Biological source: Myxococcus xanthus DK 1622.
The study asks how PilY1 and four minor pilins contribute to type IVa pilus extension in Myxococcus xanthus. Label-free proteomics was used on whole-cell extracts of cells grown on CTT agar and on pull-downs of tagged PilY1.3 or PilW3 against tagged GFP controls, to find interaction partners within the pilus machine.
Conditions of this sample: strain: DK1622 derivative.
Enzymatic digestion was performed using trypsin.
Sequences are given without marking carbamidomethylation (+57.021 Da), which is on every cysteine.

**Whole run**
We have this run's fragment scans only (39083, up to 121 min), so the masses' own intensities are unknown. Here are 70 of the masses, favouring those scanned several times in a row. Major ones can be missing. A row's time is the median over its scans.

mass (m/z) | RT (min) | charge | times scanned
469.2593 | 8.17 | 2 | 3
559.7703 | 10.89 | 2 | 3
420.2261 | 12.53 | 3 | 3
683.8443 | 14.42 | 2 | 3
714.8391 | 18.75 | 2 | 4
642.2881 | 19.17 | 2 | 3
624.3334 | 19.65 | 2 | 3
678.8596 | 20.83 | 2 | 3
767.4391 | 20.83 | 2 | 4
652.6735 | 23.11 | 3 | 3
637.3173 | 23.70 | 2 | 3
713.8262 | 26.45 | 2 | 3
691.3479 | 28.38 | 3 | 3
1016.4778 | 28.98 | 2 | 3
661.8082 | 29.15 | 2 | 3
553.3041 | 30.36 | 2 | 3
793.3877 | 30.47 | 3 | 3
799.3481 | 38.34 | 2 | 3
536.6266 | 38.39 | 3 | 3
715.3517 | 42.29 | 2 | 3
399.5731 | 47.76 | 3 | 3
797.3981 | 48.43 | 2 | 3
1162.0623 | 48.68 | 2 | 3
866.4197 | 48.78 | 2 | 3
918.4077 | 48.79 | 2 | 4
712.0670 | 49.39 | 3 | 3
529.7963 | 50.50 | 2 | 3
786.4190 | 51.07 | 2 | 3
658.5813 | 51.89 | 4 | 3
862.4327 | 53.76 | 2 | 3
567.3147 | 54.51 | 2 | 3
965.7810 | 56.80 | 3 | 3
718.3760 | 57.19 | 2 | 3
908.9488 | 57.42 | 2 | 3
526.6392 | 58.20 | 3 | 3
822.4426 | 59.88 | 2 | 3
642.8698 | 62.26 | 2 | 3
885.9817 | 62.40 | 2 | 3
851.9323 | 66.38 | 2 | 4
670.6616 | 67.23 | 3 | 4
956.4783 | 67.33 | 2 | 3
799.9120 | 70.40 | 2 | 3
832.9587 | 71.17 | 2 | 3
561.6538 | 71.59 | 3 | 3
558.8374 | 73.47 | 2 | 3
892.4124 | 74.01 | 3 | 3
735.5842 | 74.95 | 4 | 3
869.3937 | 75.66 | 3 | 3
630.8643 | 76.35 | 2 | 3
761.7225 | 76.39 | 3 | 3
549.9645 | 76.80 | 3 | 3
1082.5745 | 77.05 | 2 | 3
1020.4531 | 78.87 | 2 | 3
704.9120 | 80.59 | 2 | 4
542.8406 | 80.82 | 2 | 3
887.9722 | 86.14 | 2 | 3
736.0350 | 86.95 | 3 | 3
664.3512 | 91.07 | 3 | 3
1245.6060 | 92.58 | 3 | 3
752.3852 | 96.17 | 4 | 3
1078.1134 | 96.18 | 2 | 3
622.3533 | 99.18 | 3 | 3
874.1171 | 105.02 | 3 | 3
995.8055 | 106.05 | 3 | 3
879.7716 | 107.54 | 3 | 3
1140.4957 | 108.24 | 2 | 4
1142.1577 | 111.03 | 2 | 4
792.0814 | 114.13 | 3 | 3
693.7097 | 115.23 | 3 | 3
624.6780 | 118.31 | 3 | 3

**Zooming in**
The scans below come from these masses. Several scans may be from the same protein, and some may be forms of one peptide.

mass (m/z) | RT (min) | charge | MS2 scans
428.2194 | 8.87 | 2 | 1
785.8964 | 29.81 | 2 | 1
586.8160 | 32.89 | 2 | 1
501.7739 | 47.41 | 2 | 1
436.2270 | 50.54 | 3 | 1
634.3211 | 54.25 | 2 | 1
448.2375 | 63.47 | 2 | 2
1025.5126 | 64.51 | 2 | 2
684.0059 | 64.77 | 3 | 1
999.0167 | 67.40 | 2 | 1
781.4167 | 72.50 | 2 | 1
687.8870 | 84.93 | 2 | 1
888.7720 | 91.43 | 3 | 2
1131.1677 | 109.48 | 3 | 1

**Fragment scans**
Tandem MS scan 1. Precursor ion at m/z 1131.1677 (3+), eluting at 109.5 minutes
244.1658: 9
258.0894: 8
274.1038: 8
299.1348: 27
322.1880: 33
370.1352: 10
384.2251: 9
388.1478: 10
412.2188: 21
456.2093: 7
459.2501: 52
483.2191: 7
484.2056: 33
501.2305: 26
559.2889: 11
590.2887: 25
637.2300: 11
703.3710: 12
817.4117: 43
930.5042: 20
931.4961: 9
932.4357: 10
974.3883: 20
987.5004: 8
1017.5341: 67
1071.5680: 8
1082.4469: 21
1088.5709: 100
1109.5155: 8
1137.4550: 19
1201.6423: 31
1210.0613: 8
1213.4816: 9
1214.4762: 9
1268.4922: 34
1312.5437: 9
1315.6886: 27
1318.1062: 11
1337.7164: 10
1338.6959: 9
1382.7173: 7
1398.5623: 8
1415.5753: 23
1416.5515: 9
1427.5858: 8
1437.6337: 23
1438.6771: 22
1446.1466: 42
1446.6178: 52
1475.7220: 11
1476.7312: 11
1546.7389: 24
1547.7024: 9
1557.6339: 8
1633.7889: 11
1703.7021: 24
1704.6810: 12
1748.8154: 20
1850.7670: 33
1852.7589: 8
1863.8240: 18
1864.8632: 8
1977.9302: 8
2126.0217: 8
Call: no confident match

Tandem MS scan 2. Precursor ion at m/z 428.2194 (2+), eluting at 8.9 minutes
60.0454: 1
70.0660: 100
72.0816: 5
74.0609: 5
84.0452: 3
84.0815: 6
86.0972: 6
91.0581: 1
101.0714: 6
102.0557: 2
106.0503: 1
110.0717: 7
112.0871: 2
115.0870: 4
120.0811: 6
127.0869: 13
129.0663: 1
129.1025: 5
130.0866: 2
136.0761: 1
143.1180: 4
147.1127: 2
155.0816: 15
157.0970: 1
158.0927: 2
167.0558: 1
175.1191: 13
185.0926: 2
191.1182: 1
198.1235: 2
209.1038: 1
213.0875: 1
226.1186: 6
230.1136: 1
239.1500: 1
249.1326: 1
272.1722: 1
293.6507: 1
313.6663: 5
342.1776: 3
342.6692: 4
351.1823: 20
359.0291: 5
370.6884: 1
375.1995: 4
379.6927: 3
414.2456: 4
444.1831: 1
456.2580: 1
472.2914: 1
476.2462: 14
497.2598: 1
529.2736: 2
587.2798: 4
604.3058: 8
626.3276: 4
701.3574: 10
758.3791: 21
Call: GATPDAAPR, 99%
From: Uncharacterized protein (MXAN_1355, Q1DCL1)
Matched peaks: 70.0660 immonium P, 74.0609 immonium T, 101.0714 a2, 112.0871 immonium R-NH3, 129.0663 b2, 158.0927 y1-NH3, 175.1191 y1, 230.1136 b3, 272.1722 y2, 313.6663 y6^2, 414.2456 y4, 529.2736 y5, 626.3276 y6

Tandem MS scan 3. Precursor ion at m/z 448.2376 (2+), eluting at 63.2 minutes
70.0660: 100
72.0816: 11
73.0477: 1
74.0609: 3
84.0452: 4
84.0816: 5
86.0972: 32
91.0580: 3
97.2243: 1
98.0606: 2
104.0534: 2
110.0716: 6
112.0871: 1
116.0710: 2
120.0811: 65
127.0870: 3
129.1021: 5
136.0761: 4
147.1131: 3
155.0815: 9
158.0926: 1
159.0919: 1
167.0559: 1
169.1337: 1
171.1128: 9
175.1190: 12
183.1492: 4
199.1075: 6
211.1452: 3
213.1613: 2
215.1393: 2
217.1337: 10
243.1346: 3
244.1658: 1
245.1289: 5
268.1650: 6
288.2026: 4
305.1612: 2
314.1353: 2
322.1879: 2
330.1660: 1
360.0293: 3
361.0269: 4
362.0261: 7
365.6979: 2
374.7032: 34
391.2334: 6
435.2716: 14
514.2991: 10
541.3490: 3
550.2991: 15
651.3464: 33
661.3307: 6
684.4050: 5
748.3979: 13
Call: FPTDLFR, 99%
From: Cyclohex-1-ene-1-carbonyl-CoA dehydrogenase (acdA, Q1D5U6)
Matched peaks: 70.0660 immonium P, 74.0609 immonium T, 86.0972 immonium L/I, 112.0871 immonium R-NH3, 120.0811 immonium F, 158.0926 y1-NH3, 171.1128 internal PT-CO, 175.1190 y1, 199.1075 internal PT, 217.1337 a2, 245.1289 b2, 305.1612 y2-NH3, 314.1353 internal PTD, 322.1879 y2, 330.1660 internal TDL, 365.6979 y6-H2O^2, 374.7032 y6^2, 435.2716 y3, 550.2991 y4, 651.3464 y5, 748.3979 y6

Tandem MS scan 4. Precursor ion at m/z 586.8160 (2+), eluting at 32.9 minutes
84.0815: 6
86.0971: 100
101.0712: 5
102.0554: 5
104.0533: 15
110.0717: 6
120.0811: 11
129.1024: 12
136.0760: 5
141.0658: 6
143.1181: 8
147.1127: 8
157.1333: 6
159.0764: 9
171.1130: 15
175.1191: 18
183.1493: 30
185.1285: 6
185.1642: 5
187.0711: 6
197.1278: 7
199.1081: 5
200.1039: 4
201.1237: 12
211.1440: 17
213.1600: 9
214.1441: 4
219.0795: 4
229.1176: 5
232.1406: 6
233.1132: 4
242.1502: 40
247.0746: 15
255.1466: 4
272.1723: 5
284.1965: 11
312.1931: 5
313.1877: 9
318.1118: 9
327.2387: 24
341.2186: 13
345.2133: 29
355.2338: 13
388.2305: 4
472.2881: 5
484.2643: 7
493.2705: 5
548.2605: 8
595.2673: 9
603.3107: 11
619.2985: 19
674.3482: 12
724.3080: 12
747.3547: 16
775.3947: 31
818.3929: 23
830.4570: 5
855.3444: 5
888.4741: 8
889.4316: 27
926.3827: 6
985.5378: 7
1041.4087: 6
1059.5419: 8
Call: IGIAAQACGVGR, 99%
From: Cyclohex-1-ene-1-carbonyl-CoA dehydrogenase (acdA, Q1D5U6)
Matched peaks: 86.0971 immonium L/I, 101.0712 immonium Q, 143.1181 a2, 171.1130 b2, 175.1191 y1, 232.1406 y2, 242.1502 internal GIA, 284.1965 b3, 313.1877 internal GIAA, 327.2387 a4, 355.2338 b4, 388.2305 y4, 548.2605 y5, 619.2985 y6, 747.3547 y7, 818.3929 y8, 889.4316 y9, 1059.5419 y11
Likely interfering peptide: GEPLTAGEIER, charge 2, m/z 586.30; its peaks: 187.0711 b2, 603.3107 y5, 674.3482 y6, 775.3947 y7, 888.4741 y8, 985.5378 y9

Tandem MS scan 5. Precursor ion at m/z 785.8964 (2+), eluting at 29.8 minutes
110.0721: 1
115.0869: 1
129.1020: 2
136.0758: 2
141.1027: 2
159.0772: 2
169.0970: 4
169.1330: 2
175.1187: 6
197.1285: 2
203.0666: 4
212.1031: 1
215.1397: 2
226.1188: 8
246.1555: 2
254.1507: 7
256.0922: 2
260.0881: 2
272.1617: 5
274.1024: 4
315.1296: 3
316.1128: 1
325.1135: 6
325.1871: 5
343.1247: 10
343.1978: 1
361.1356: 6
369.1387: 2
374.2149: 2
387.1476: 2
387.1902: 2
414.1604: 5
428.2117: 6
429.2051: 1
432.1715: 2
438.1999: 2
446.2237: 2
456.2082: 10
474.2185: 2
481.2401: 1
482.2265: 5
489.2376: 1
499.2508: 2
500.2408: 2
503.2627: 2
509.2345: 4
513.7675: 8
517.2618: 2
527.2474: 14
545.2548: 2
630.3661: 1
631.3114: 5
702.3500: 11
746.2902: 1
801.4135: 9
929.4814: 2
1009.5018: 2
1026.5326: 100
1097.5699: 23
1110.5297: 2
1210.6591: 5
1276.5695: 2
Call: SDGTLAPQVAQEQAR, 99%
From: Methylated-DNA-[protein]-cysteine S-methyltransferase family protein (MXAN_5205, Q1D1W5)
Matched peaks: 141.1027 internal AP-CO, 159.0772 internal GT, 169.0970 internal AP, 175.1187 y1, 197.1285 internal TL-H2O, 203.0666 b2, 215.1397 internal TL, 226.1188 internal PQ, 246.1555 y2, 254.1507 internal GTL-H2O, 256.0922 internal DGT-H2O, 260.0881 b3, 272.1617 internal GTL, 274.1024 internal DGT, 325.1871 internal PQV, 343.1247 b4-H2O, 343.1978 internal GTLA, 361.1356 b4, 374.2149 y3, 387.1902 internal DGTL, 428.2117 internal VAQE, 446.2237 a5, 456.2082 b5-H2O, 474.2185 b5, 503.2627 y4, 513.7675 y9^2, 517.2618 a6, 527.2474 b6-H2O, 545.2548 b6, 631.3114 y5, 702.3500 y6, 801.4135 y7, 929.4814 y8, 1009.5018 y9-NH3, 1026.5326 y9, 1097.5699 y10, 1210.6591 y11

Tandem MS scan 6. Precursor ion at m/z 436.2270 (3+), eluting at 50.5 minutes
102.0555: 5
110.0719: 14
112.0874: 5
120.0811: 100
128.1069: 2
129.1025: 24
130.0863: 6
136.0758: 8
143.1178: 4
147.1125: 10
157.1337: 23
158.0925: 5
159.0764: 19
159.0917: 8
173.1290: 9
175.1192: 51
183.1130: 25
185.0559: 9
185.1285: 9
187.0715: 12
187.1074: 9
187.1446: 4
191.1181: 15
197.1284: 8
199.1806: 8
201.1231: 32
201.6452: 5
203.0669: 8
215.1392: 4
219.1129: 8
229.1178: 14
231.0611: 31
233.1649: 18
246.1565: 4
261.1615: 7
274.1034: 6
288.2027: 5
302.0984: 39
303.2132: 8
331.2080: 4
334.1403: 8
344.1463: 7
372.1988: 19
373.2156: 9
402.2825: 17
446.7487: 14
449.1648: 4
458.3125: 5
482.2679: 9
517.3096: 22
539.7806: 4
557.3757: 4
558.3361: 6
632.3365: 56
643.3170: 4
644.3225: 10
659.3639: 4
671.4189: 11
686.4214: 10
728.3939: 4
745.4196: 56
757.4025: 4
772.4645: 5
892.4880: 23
Call: LDDAFLDDVKR, 99%
From: Cation efflux family protein (MXAN_5264, Q1D1Q7)
Matched peaks: 112.0874 immonium R-NH3, 120.0811 immonium F, 158.0925 y1-NH3, 159.0764 internal DA-CO, 175.1192 y1, 187.0715 internal DA, 191.1181 internal AF-CO, 201.1231 a2, 201.6452 y3^2, 203.0669 internal DD-CO, 219.1129 internal AF, 229.1178 b2, 231.0611 internal DD, 233.1649 internal FL-CO, 261.1615 internal FL, 302.0984 internal DDA, 303.2132 y2, 334.1403 internal DAF, 344.1463 b3, 373.2156 y6^2, 402.2825 y3, 446.7487 y7^2, 449.1648 internal DDAF, 482.2679 y8^2, 517.3096 y4, 539.7806 y9^2, 632.3365 y5, 728.3939 y6-NH3, 745.4196 y6, 892.4880 y7

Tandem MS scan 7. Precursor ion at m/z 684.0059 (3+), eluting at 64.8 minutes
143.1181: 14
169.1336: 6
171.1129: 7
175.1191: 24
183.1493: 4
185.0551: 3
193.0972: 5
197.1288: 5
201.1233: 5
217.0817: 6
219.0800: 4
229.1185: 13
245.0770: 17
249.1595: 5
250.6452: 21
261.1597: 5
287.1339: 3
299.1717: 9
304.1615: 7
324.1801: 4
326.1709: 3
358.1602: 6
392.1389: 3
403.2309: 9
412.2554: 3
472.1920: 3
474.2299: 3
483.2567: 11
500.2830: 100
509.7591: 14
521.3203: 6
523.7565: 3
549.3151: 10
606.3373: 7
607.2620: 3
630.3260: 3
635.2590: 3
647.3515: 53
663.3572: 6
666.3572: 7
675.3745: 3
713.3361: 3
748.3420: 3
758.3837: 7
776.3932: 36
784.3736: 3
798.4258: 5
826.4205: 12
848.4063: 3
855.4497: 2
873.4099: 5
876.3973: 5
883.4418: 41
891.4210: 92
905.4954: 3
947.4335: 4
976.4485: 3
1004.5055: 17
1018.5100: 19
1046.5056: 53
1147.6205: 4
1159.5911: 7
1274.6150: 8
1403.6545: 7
Call: AVQLHGGYGYIDEFPVER, 99%
From: Cyclohex-1-ene-1-carbonyl-CoA dehydrogenase (acdA, Q1D5U6)
Matched peaks: 143.1181 a2, 169.1336 internal PV-CO, 171.1129 b2, 175.1191 y1, 197.1288 internal PV, 201.1233 internal ID-CO, 217.0817 internal DE-CO, 229.1185 internal ID, 245.0770 internal DE, 250.6452 y4^2, 287.1339 y2-NH3, 299.1717 b3, 304.1615 y2, 324.1801 y5^2, 326.1709 internal PVE, 358.1602 internal IDE, 403.2309 y3, 412.2554 b4, 483.2567 y4-NH3, 500.2830 y4, 521.3203 a5, 523.7565 b10^2, 549.3151 b5, 606.3373 b6, 630.3260 y5-NH3, 647.3515 y5, 663.3572 b7, 758.3837 y6-H2O, 776.3932 y6, 798.4258 a8, 826.4205 b8, 855.4497 a9, 873.4099 y7-H2O, 883.4418 b9, 891.4210 y7, 1004.5055 y8, 1018.5100 a10, 1046.5056 b10, 1159.5911 b11, 1274.6150 b12, 1403.6545 b13

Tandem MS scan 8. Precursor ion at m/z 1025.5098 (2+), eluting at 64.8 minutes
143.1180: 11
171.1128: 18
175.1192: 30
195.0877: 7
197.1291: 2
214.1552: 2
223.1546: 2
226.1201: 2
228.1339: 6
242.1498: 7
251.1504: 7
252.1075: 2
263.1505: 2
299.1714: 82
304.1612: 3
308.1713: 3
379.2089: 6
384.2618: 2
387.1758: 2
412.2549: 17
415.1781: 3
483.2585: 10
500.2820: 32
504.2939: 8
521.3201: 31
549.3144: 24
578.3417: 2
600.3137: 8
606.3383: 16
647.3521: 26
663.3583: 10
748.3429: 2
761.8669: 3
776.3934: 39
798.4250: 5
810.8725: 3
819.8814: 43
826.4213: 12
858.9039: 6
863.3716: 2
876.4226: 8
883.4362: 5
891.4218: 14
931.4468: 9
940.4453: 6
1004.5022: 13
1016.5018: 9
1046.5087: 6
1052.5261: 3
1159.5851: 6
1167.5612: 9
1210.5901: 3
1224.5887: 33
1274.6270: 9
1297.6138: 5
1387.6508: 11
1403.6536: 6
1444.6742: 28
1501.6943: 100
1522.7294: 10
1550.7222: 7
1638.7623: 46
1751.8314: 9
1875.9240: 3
Same neutral mass as scan 7, at another charge and at about the same time. The peaks in common include scan 7's b13, y1, y2, y4, y5, y6, y7 and y8.
Call: AVQLHGGYGYIDEFPVER, 99%
From: Cyclohex-1-ene-1-carbonyl-CoA dehydrogenase (acdA, Q1D5U6)
Matched peaks: 143.1180 a2, 171.1128 b2, 175.1192 y1, 195.0877 internal HG, 197.1291 internal PV, 214.1552 internal QL-CO, 223.1546 internal LH-CO, 228.1339 internal VQ, 242.1498 internal QL, 251.1504 internal LH, 252.1075 internal HGG, 299.1714 b3, 304.1612 y2, 308.1713 internal LHG, 379.2089 internal QLH, 384.2618 a4, 412.2549 b4, 483.2585 y4-NH3, 500.2820 y4, 521.3201 a5, 549.3144 b5, 578.3417 a6, 606.3383 b6, 647.3521 y5, 663.3583 b7, 776.3934 y6, 798.4250 a8, 810.8725 y14-H2O^2, 819.8814 y14^2, 826.4213 b8, 876.4226 y15^2, 883.4362 b9, 891.4218 y7, 931.4468 y16-H2O^2, 940.4453 y16^2, 1004.5022 y8, 1016.5018 p-H2O^2, 1046.5087 b10, 1159.5851 b11, 1167.5612 y9, 1224.5887 y10, 1274.6270 b12, 1387.6508 y11, 1403.6536 b13, 1444.6742 y12, 1501.6943 y13, 1522.7294 a14, 1550.7222 b14, 1638.7623 y14, 1751.8314 y15

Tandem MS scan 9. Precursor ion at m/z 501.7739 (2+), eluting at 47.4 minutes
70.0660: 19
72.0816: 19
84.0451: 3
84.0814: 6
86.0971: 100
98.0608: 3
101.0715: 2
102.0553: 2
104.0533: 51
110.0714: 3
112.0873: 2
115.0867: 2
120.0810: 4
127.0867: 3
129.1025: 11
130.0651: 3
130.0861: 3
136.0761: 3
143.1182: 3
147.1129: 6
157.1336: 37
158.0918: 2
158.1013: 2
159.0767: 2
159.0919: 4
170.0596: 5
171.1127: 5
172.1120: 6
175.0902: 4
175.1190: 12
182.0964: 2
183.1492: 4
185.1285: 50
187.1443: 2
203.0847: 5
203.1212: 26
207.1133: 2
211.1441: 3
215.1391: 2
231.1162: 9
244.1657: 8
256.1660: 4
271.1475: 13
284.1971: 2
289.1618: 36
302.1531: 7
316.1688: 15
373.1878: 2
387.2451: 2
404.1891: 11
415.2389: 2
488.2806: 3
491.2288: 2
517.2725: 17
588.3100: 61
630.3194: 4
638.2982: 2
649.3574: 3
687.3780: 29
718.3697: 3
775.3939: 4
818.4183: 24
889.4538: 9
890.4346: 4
Call: LAMVALDGGR, 99%
From: Cyclohex-1-ene-1-carbonyl-CoA dehydrogenase (acdA, Q1D5U6)
Matched peaks: 72.0816 immonium V, 86.0971 immonium L/I, 104.0533 immonium M, 112.0873 immonium R-NH3, 143.1182 internal VA-CO, 157.1336 a2, 158.0918 y1-NH3, 171.1127 internal VA, 175.0902 internal AM-CO, 175.1190 y1, 185.1285 b2, 203.0847 internal AM, 203.1212 internal MV-CO, 231.1162 internal MV, 284.1971 internal VAL, 289.1618 y3, 302.1531 internal AMV, 316.1688 b3, 373.1878 internal AMVA, 387.2451 a4, 404.1891 y4, 415.2389 b4, 517.2725 y5, 588.3100 y6, 687.3780 y7, 818.4183 y8, 889.4538 y9

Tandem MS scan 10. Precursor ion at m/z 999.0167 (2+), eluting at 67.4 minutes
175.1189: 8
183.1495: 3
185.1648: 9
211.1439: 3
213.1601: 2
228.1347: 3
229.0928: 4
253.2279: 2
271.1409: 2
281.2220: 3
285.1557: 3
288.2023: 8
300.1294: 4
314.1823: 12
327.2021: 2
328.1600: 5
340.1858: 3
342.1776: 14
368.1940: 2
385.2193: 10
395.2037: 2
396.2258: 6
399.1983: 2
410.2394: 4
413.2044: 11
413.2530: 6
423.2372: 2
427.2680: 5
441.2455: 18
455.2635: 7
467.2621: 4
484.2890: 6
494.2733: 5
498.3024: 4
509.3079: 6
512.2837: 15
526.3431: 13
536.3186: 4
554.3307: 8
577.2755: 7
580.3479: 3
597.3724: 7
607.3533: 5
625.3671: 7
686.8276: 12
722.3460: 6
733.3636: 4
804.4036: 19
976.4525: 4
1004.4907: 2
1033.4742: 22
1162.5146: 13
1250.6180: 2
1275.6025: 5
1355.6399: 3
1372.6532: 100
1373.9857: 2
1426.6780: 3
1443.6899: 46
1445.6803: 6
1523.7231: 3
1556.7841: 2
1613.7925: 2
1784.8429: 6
Call: VIGGGGIAPLEGGDAGVCELR, 90%
From: Acetyltransferase, GNAT family (MXAN_6424, Q1CYH5)
Matched peaks: 175.1189 y1, 183.1495 internal PL-CO, 185.1648 a2, 211.1439 internal PL, 213.1601 b2, 228.1347 internal IGG, 229.0928 internal GGGG, 285.1557 internal IGGG, 288.2023 y2, 327.2021 b4, 340.1858 internal PLE, 413.2530 a6, 423.2372 b6-H2O, 441.2455 b6, 536.3186 b7-H2O, 554.3307 b7, 577.2755 y4, 597.3724 a8, 607.3533 b8-H2O, 625.3671 b8, 686.8276 y13^2, 722.3460 y14^2, 733.3636 y6, 804.4036 y7, 976.4525 y9, 1033.4742 y10, 1162.5146 y11, 1275.6025 y12, 1372.6532 y13, 1443.6899 y14, 1556.7841 y15, 1613.7925 y16

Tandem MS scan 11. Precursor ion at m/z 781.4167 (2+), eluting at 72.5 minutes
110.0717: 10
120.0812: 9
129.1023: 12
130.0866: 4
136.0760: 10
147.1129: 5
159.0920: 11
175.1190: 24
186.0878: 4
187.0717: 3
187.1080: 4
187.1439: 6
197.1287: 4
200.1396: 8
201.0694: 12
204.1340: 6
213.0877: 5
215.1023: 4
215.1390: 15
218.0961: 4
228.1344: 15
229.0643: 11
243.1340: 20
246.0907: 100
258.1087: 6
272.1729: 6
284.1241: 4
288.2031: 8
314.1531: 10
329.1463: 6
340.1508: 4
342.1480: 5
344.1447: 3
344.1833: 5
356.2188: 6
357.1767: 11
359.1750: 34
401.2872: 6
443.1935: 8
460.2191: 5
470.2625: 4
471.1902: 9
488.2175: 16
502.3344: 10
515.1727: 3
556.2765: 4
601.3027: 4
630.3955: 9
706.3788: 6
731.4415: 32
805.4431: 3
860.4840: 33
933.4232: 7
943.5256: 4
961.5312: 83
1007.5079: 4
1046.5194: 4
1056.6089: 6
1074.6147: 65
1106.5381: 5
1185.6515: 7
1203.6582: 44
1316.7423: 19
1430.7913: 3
Call: MNLELTETQTLIR, 99%
From: Cyclohex-1-ene-1-carbonyl-CoA dehydrogenase (acdA, Q1D5U6)
Matched peaks: 175.1190 y1, 187.1439 internal LT-CO, 197.1287 internal LT-H2O, 200.1396 internal NL-CO, 215.1390 internal LT, 218.0961 a2, 228.1344 internal NL, 229.0643 b2-NH3, 243.1340 internal LE, 246.0907 b2, 288.2031 y2, 342.1480 b3-NH3, 344.1833 internal ELT, 356.2188 internal LEL, 357.1767 internal NLE, 359.1750 b3, 401.2872 y3, 460.2191 a4, 470.2625 internal NLEL, 471.1902 b4-NH3, 488.2175 b4, 502.3344 y4, 601.3027 b5, 630.3955 y5, 731.4415 y6, 860.4840 y7, 943.5256 y8-H2O, 961.5312 y8, 1056.6089 y9-H2O, 1074.6147 y9, 1185.6515 y10-H2O, 1203.6582 y10, 1316.7423 y11, 1430.7913 y12

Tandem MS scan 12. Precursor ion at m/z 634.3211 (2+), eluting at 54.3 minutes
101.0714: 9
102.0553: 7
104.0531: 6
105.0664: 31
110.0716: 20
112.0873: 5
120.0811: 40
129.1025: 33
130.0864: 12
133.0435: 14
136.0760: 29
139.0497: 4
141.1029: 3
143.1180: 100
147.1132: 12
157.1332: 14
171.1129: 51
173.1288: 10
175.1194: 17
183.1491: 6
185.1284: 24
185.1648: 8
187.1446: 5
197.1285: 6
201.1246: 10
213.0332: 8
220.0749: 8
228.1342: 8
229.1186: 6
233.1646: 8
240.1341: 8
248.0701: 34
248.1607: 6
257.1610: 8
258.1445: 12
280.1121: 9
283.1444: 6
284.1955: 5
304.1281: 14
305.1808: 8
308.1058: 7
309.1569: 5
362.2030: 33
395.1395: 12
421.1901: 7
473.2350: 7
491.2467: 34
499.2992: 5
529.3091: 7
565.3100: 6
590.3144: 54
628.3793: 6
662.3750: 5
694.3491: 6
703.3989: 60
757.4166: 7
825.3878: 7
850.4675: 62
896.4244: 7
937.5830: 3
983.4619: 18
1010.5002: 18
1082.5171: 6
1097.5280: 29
Call: GLSCFIVEGGTK, 99%
From: Cyclohex-1-ene-1-carbonyl-CoA dehydrogenase (acdA, Q1D5U6)
Matched peaks: 102.0553 immonium E, 120.0811 immonium F, 129.1025 y1-H2O, 130.0864 y1-NH3, 133.0435 immonium C(cam), 143.1180 a2, 147.1132 y1, 171.1129 b2, 173.1288 internal LS-CO, 201.1246 internal LS, 220.0749 internal SC-CO, 229.1186 internal VE, 240.1341 b3-H2O, 248.0701 internal SC, 248.1607 y2, 258.1445 b3, 280.1121 internal CF-CO, 305.1808 y3, 308.1058 internal CF, 362.2030 y4, 395.1395 internal SCF, 421.1901 internal CFI, 473.2350 y5-H2O, 491.2467 y5, 590.3144 y6, 703.3989 y7, 850.4675 y8, 1010.5002 y9, 1097.5280 y10

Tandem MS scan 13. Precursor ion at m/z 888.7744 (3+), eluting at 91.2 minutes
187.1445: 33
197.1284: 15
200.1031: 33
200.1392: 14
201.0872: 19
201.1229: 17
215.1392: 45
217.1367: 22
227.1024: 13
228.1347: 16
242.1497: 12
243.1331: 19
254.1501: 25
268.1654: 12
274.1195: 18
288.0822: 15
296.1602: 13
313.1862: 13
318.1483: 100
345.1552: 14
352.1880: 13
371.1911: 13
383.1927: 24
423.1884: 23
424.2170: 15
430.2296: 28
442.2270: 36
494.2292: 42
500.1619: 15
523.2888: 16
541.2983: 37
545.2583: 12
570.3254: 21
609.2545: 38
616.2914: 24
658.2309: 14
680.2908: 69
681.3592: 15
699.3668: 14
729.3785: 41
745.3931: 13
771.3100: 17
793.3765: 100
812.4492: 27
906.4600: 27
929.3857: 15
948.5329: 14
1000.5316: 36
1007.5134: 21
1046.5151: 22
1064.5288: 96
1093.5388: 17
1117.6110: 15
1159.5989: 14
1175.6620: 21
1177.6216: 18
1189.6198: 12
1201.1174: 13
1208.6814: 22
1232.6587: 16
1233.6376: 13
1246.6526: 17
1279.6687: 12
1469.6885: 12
Call: none found

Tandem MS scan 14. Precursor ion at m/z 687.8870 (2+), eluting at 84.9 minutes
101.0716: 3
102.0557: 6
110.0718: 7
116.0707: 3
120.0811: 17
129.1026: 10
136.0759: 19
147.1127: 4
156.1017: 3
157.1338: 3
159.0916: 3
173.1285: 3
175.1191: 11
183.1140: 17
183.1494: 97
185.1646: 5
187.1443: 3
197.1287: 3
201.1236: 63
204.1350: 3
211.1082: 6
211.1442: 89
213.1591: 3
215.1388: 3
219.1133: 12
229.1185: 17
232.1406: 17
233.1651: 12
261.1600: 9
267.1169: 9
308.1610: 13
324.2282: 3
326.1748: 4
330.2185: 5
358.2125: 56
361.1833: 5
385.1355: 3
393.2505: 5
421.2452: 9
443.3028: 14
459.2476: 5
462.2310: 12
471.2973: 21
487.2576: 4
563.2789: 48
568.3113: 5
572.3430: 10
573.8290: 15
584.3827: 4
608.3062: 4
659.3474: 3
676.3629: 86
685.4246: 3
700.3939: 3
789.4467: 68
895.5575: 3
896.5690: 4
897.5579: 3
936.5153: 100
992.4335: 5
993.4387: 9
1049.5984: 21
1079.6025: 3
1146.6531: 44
Call: EVPLFIITTEGR, 99%
From: Response regulator (HNV28_08975, A0A7Y4IG30)
Matched peaks: 102.0557 a1, 120.0811 immonium F, 175.1191 y1, 183.1494 internal PL-CO, 187.1443 internal IT-CO, 197.1287 internal VP, 201.1236 a2, 211.1082 b2-H2O, 211.1442 internal PL, 215.1388 internal IT, 229.1185 b2, 232.1406 y2, 233.1651 internal LF-CO, 261.1600 internal LF, 308.1610 b3-H2O, 326.1748 b3, 358.2125 internal PLF, 361.1833 y3, 421.2452 b4-H2O, 462.2310 y4, 471.2973 internal PLFI, 563.2789 y5, 568.3113 b5-H2O, 573.8290 y10^2, 584.3827 internal PLFII, 676.3629 y6, 685.4246 internal PLFIIT, 789.4467 y7, 936.5153 y8, 1049.5984 y9, 1146.6531 y10

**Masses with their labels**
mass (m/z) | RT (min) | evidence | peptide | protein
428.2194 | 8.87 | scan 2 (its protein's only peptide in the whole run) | GATPDAAPR | Uncharacterized protein (Q1DCL1) (rests on one peptide)
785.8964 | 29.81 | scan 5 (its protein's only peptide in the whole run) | SDGTLAPQVAQEQAR | Methylated-DNA-[protein]-cysteine S-methyltransferase family protein (Q1D1W5) (rests on one peptide)
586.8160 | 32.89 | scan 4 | IGIAAQACGVGR | acdA
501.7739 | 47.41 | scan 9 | LAMVALDGGR | acdA
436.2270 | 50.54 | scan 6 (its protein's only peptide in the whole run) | LDDAFLDDVKR | Cation efflux family protein (Q1D1Q7) (rests on one peptide)
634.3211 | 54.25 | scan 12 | GLSCFIVEGGTK | acdA
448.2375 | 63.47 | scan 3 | FPTDLFR | acdA
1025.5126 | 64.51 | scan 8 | AVQLHGGYGYIDEFPVER | acdA
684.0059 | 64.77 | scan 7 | AVQLHGGYGYIDEFPVER | acdA
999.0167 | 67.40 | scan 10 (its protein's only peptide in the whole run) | VIGGGGIAPLEGGDAGVCELR | Acetyltransferase, GNAT family (Q1CYH5) (rests on one peptide)
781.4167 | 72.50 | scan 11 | MNLELTETQTLIR | acdA
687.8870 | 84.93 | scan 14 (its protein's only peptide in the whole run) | EVPLFIITTEGR | Response regulator (A0A7Y4IG30) (rests on one peptide)
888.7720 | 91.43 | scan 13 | unknown | -
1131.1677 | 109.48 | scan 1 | unknown | -

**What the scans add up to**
- Scans 3, 4, 7, 8, 9, 11 and 12: 6 peptides of Cyclohex-1-ene-1-carbonyl-CoA dehydrogenase (acdA, Q1D5U6). These scans cover residues 1-13, 37-43, 179-190, 233-254 and 333-350 of its 381 residues.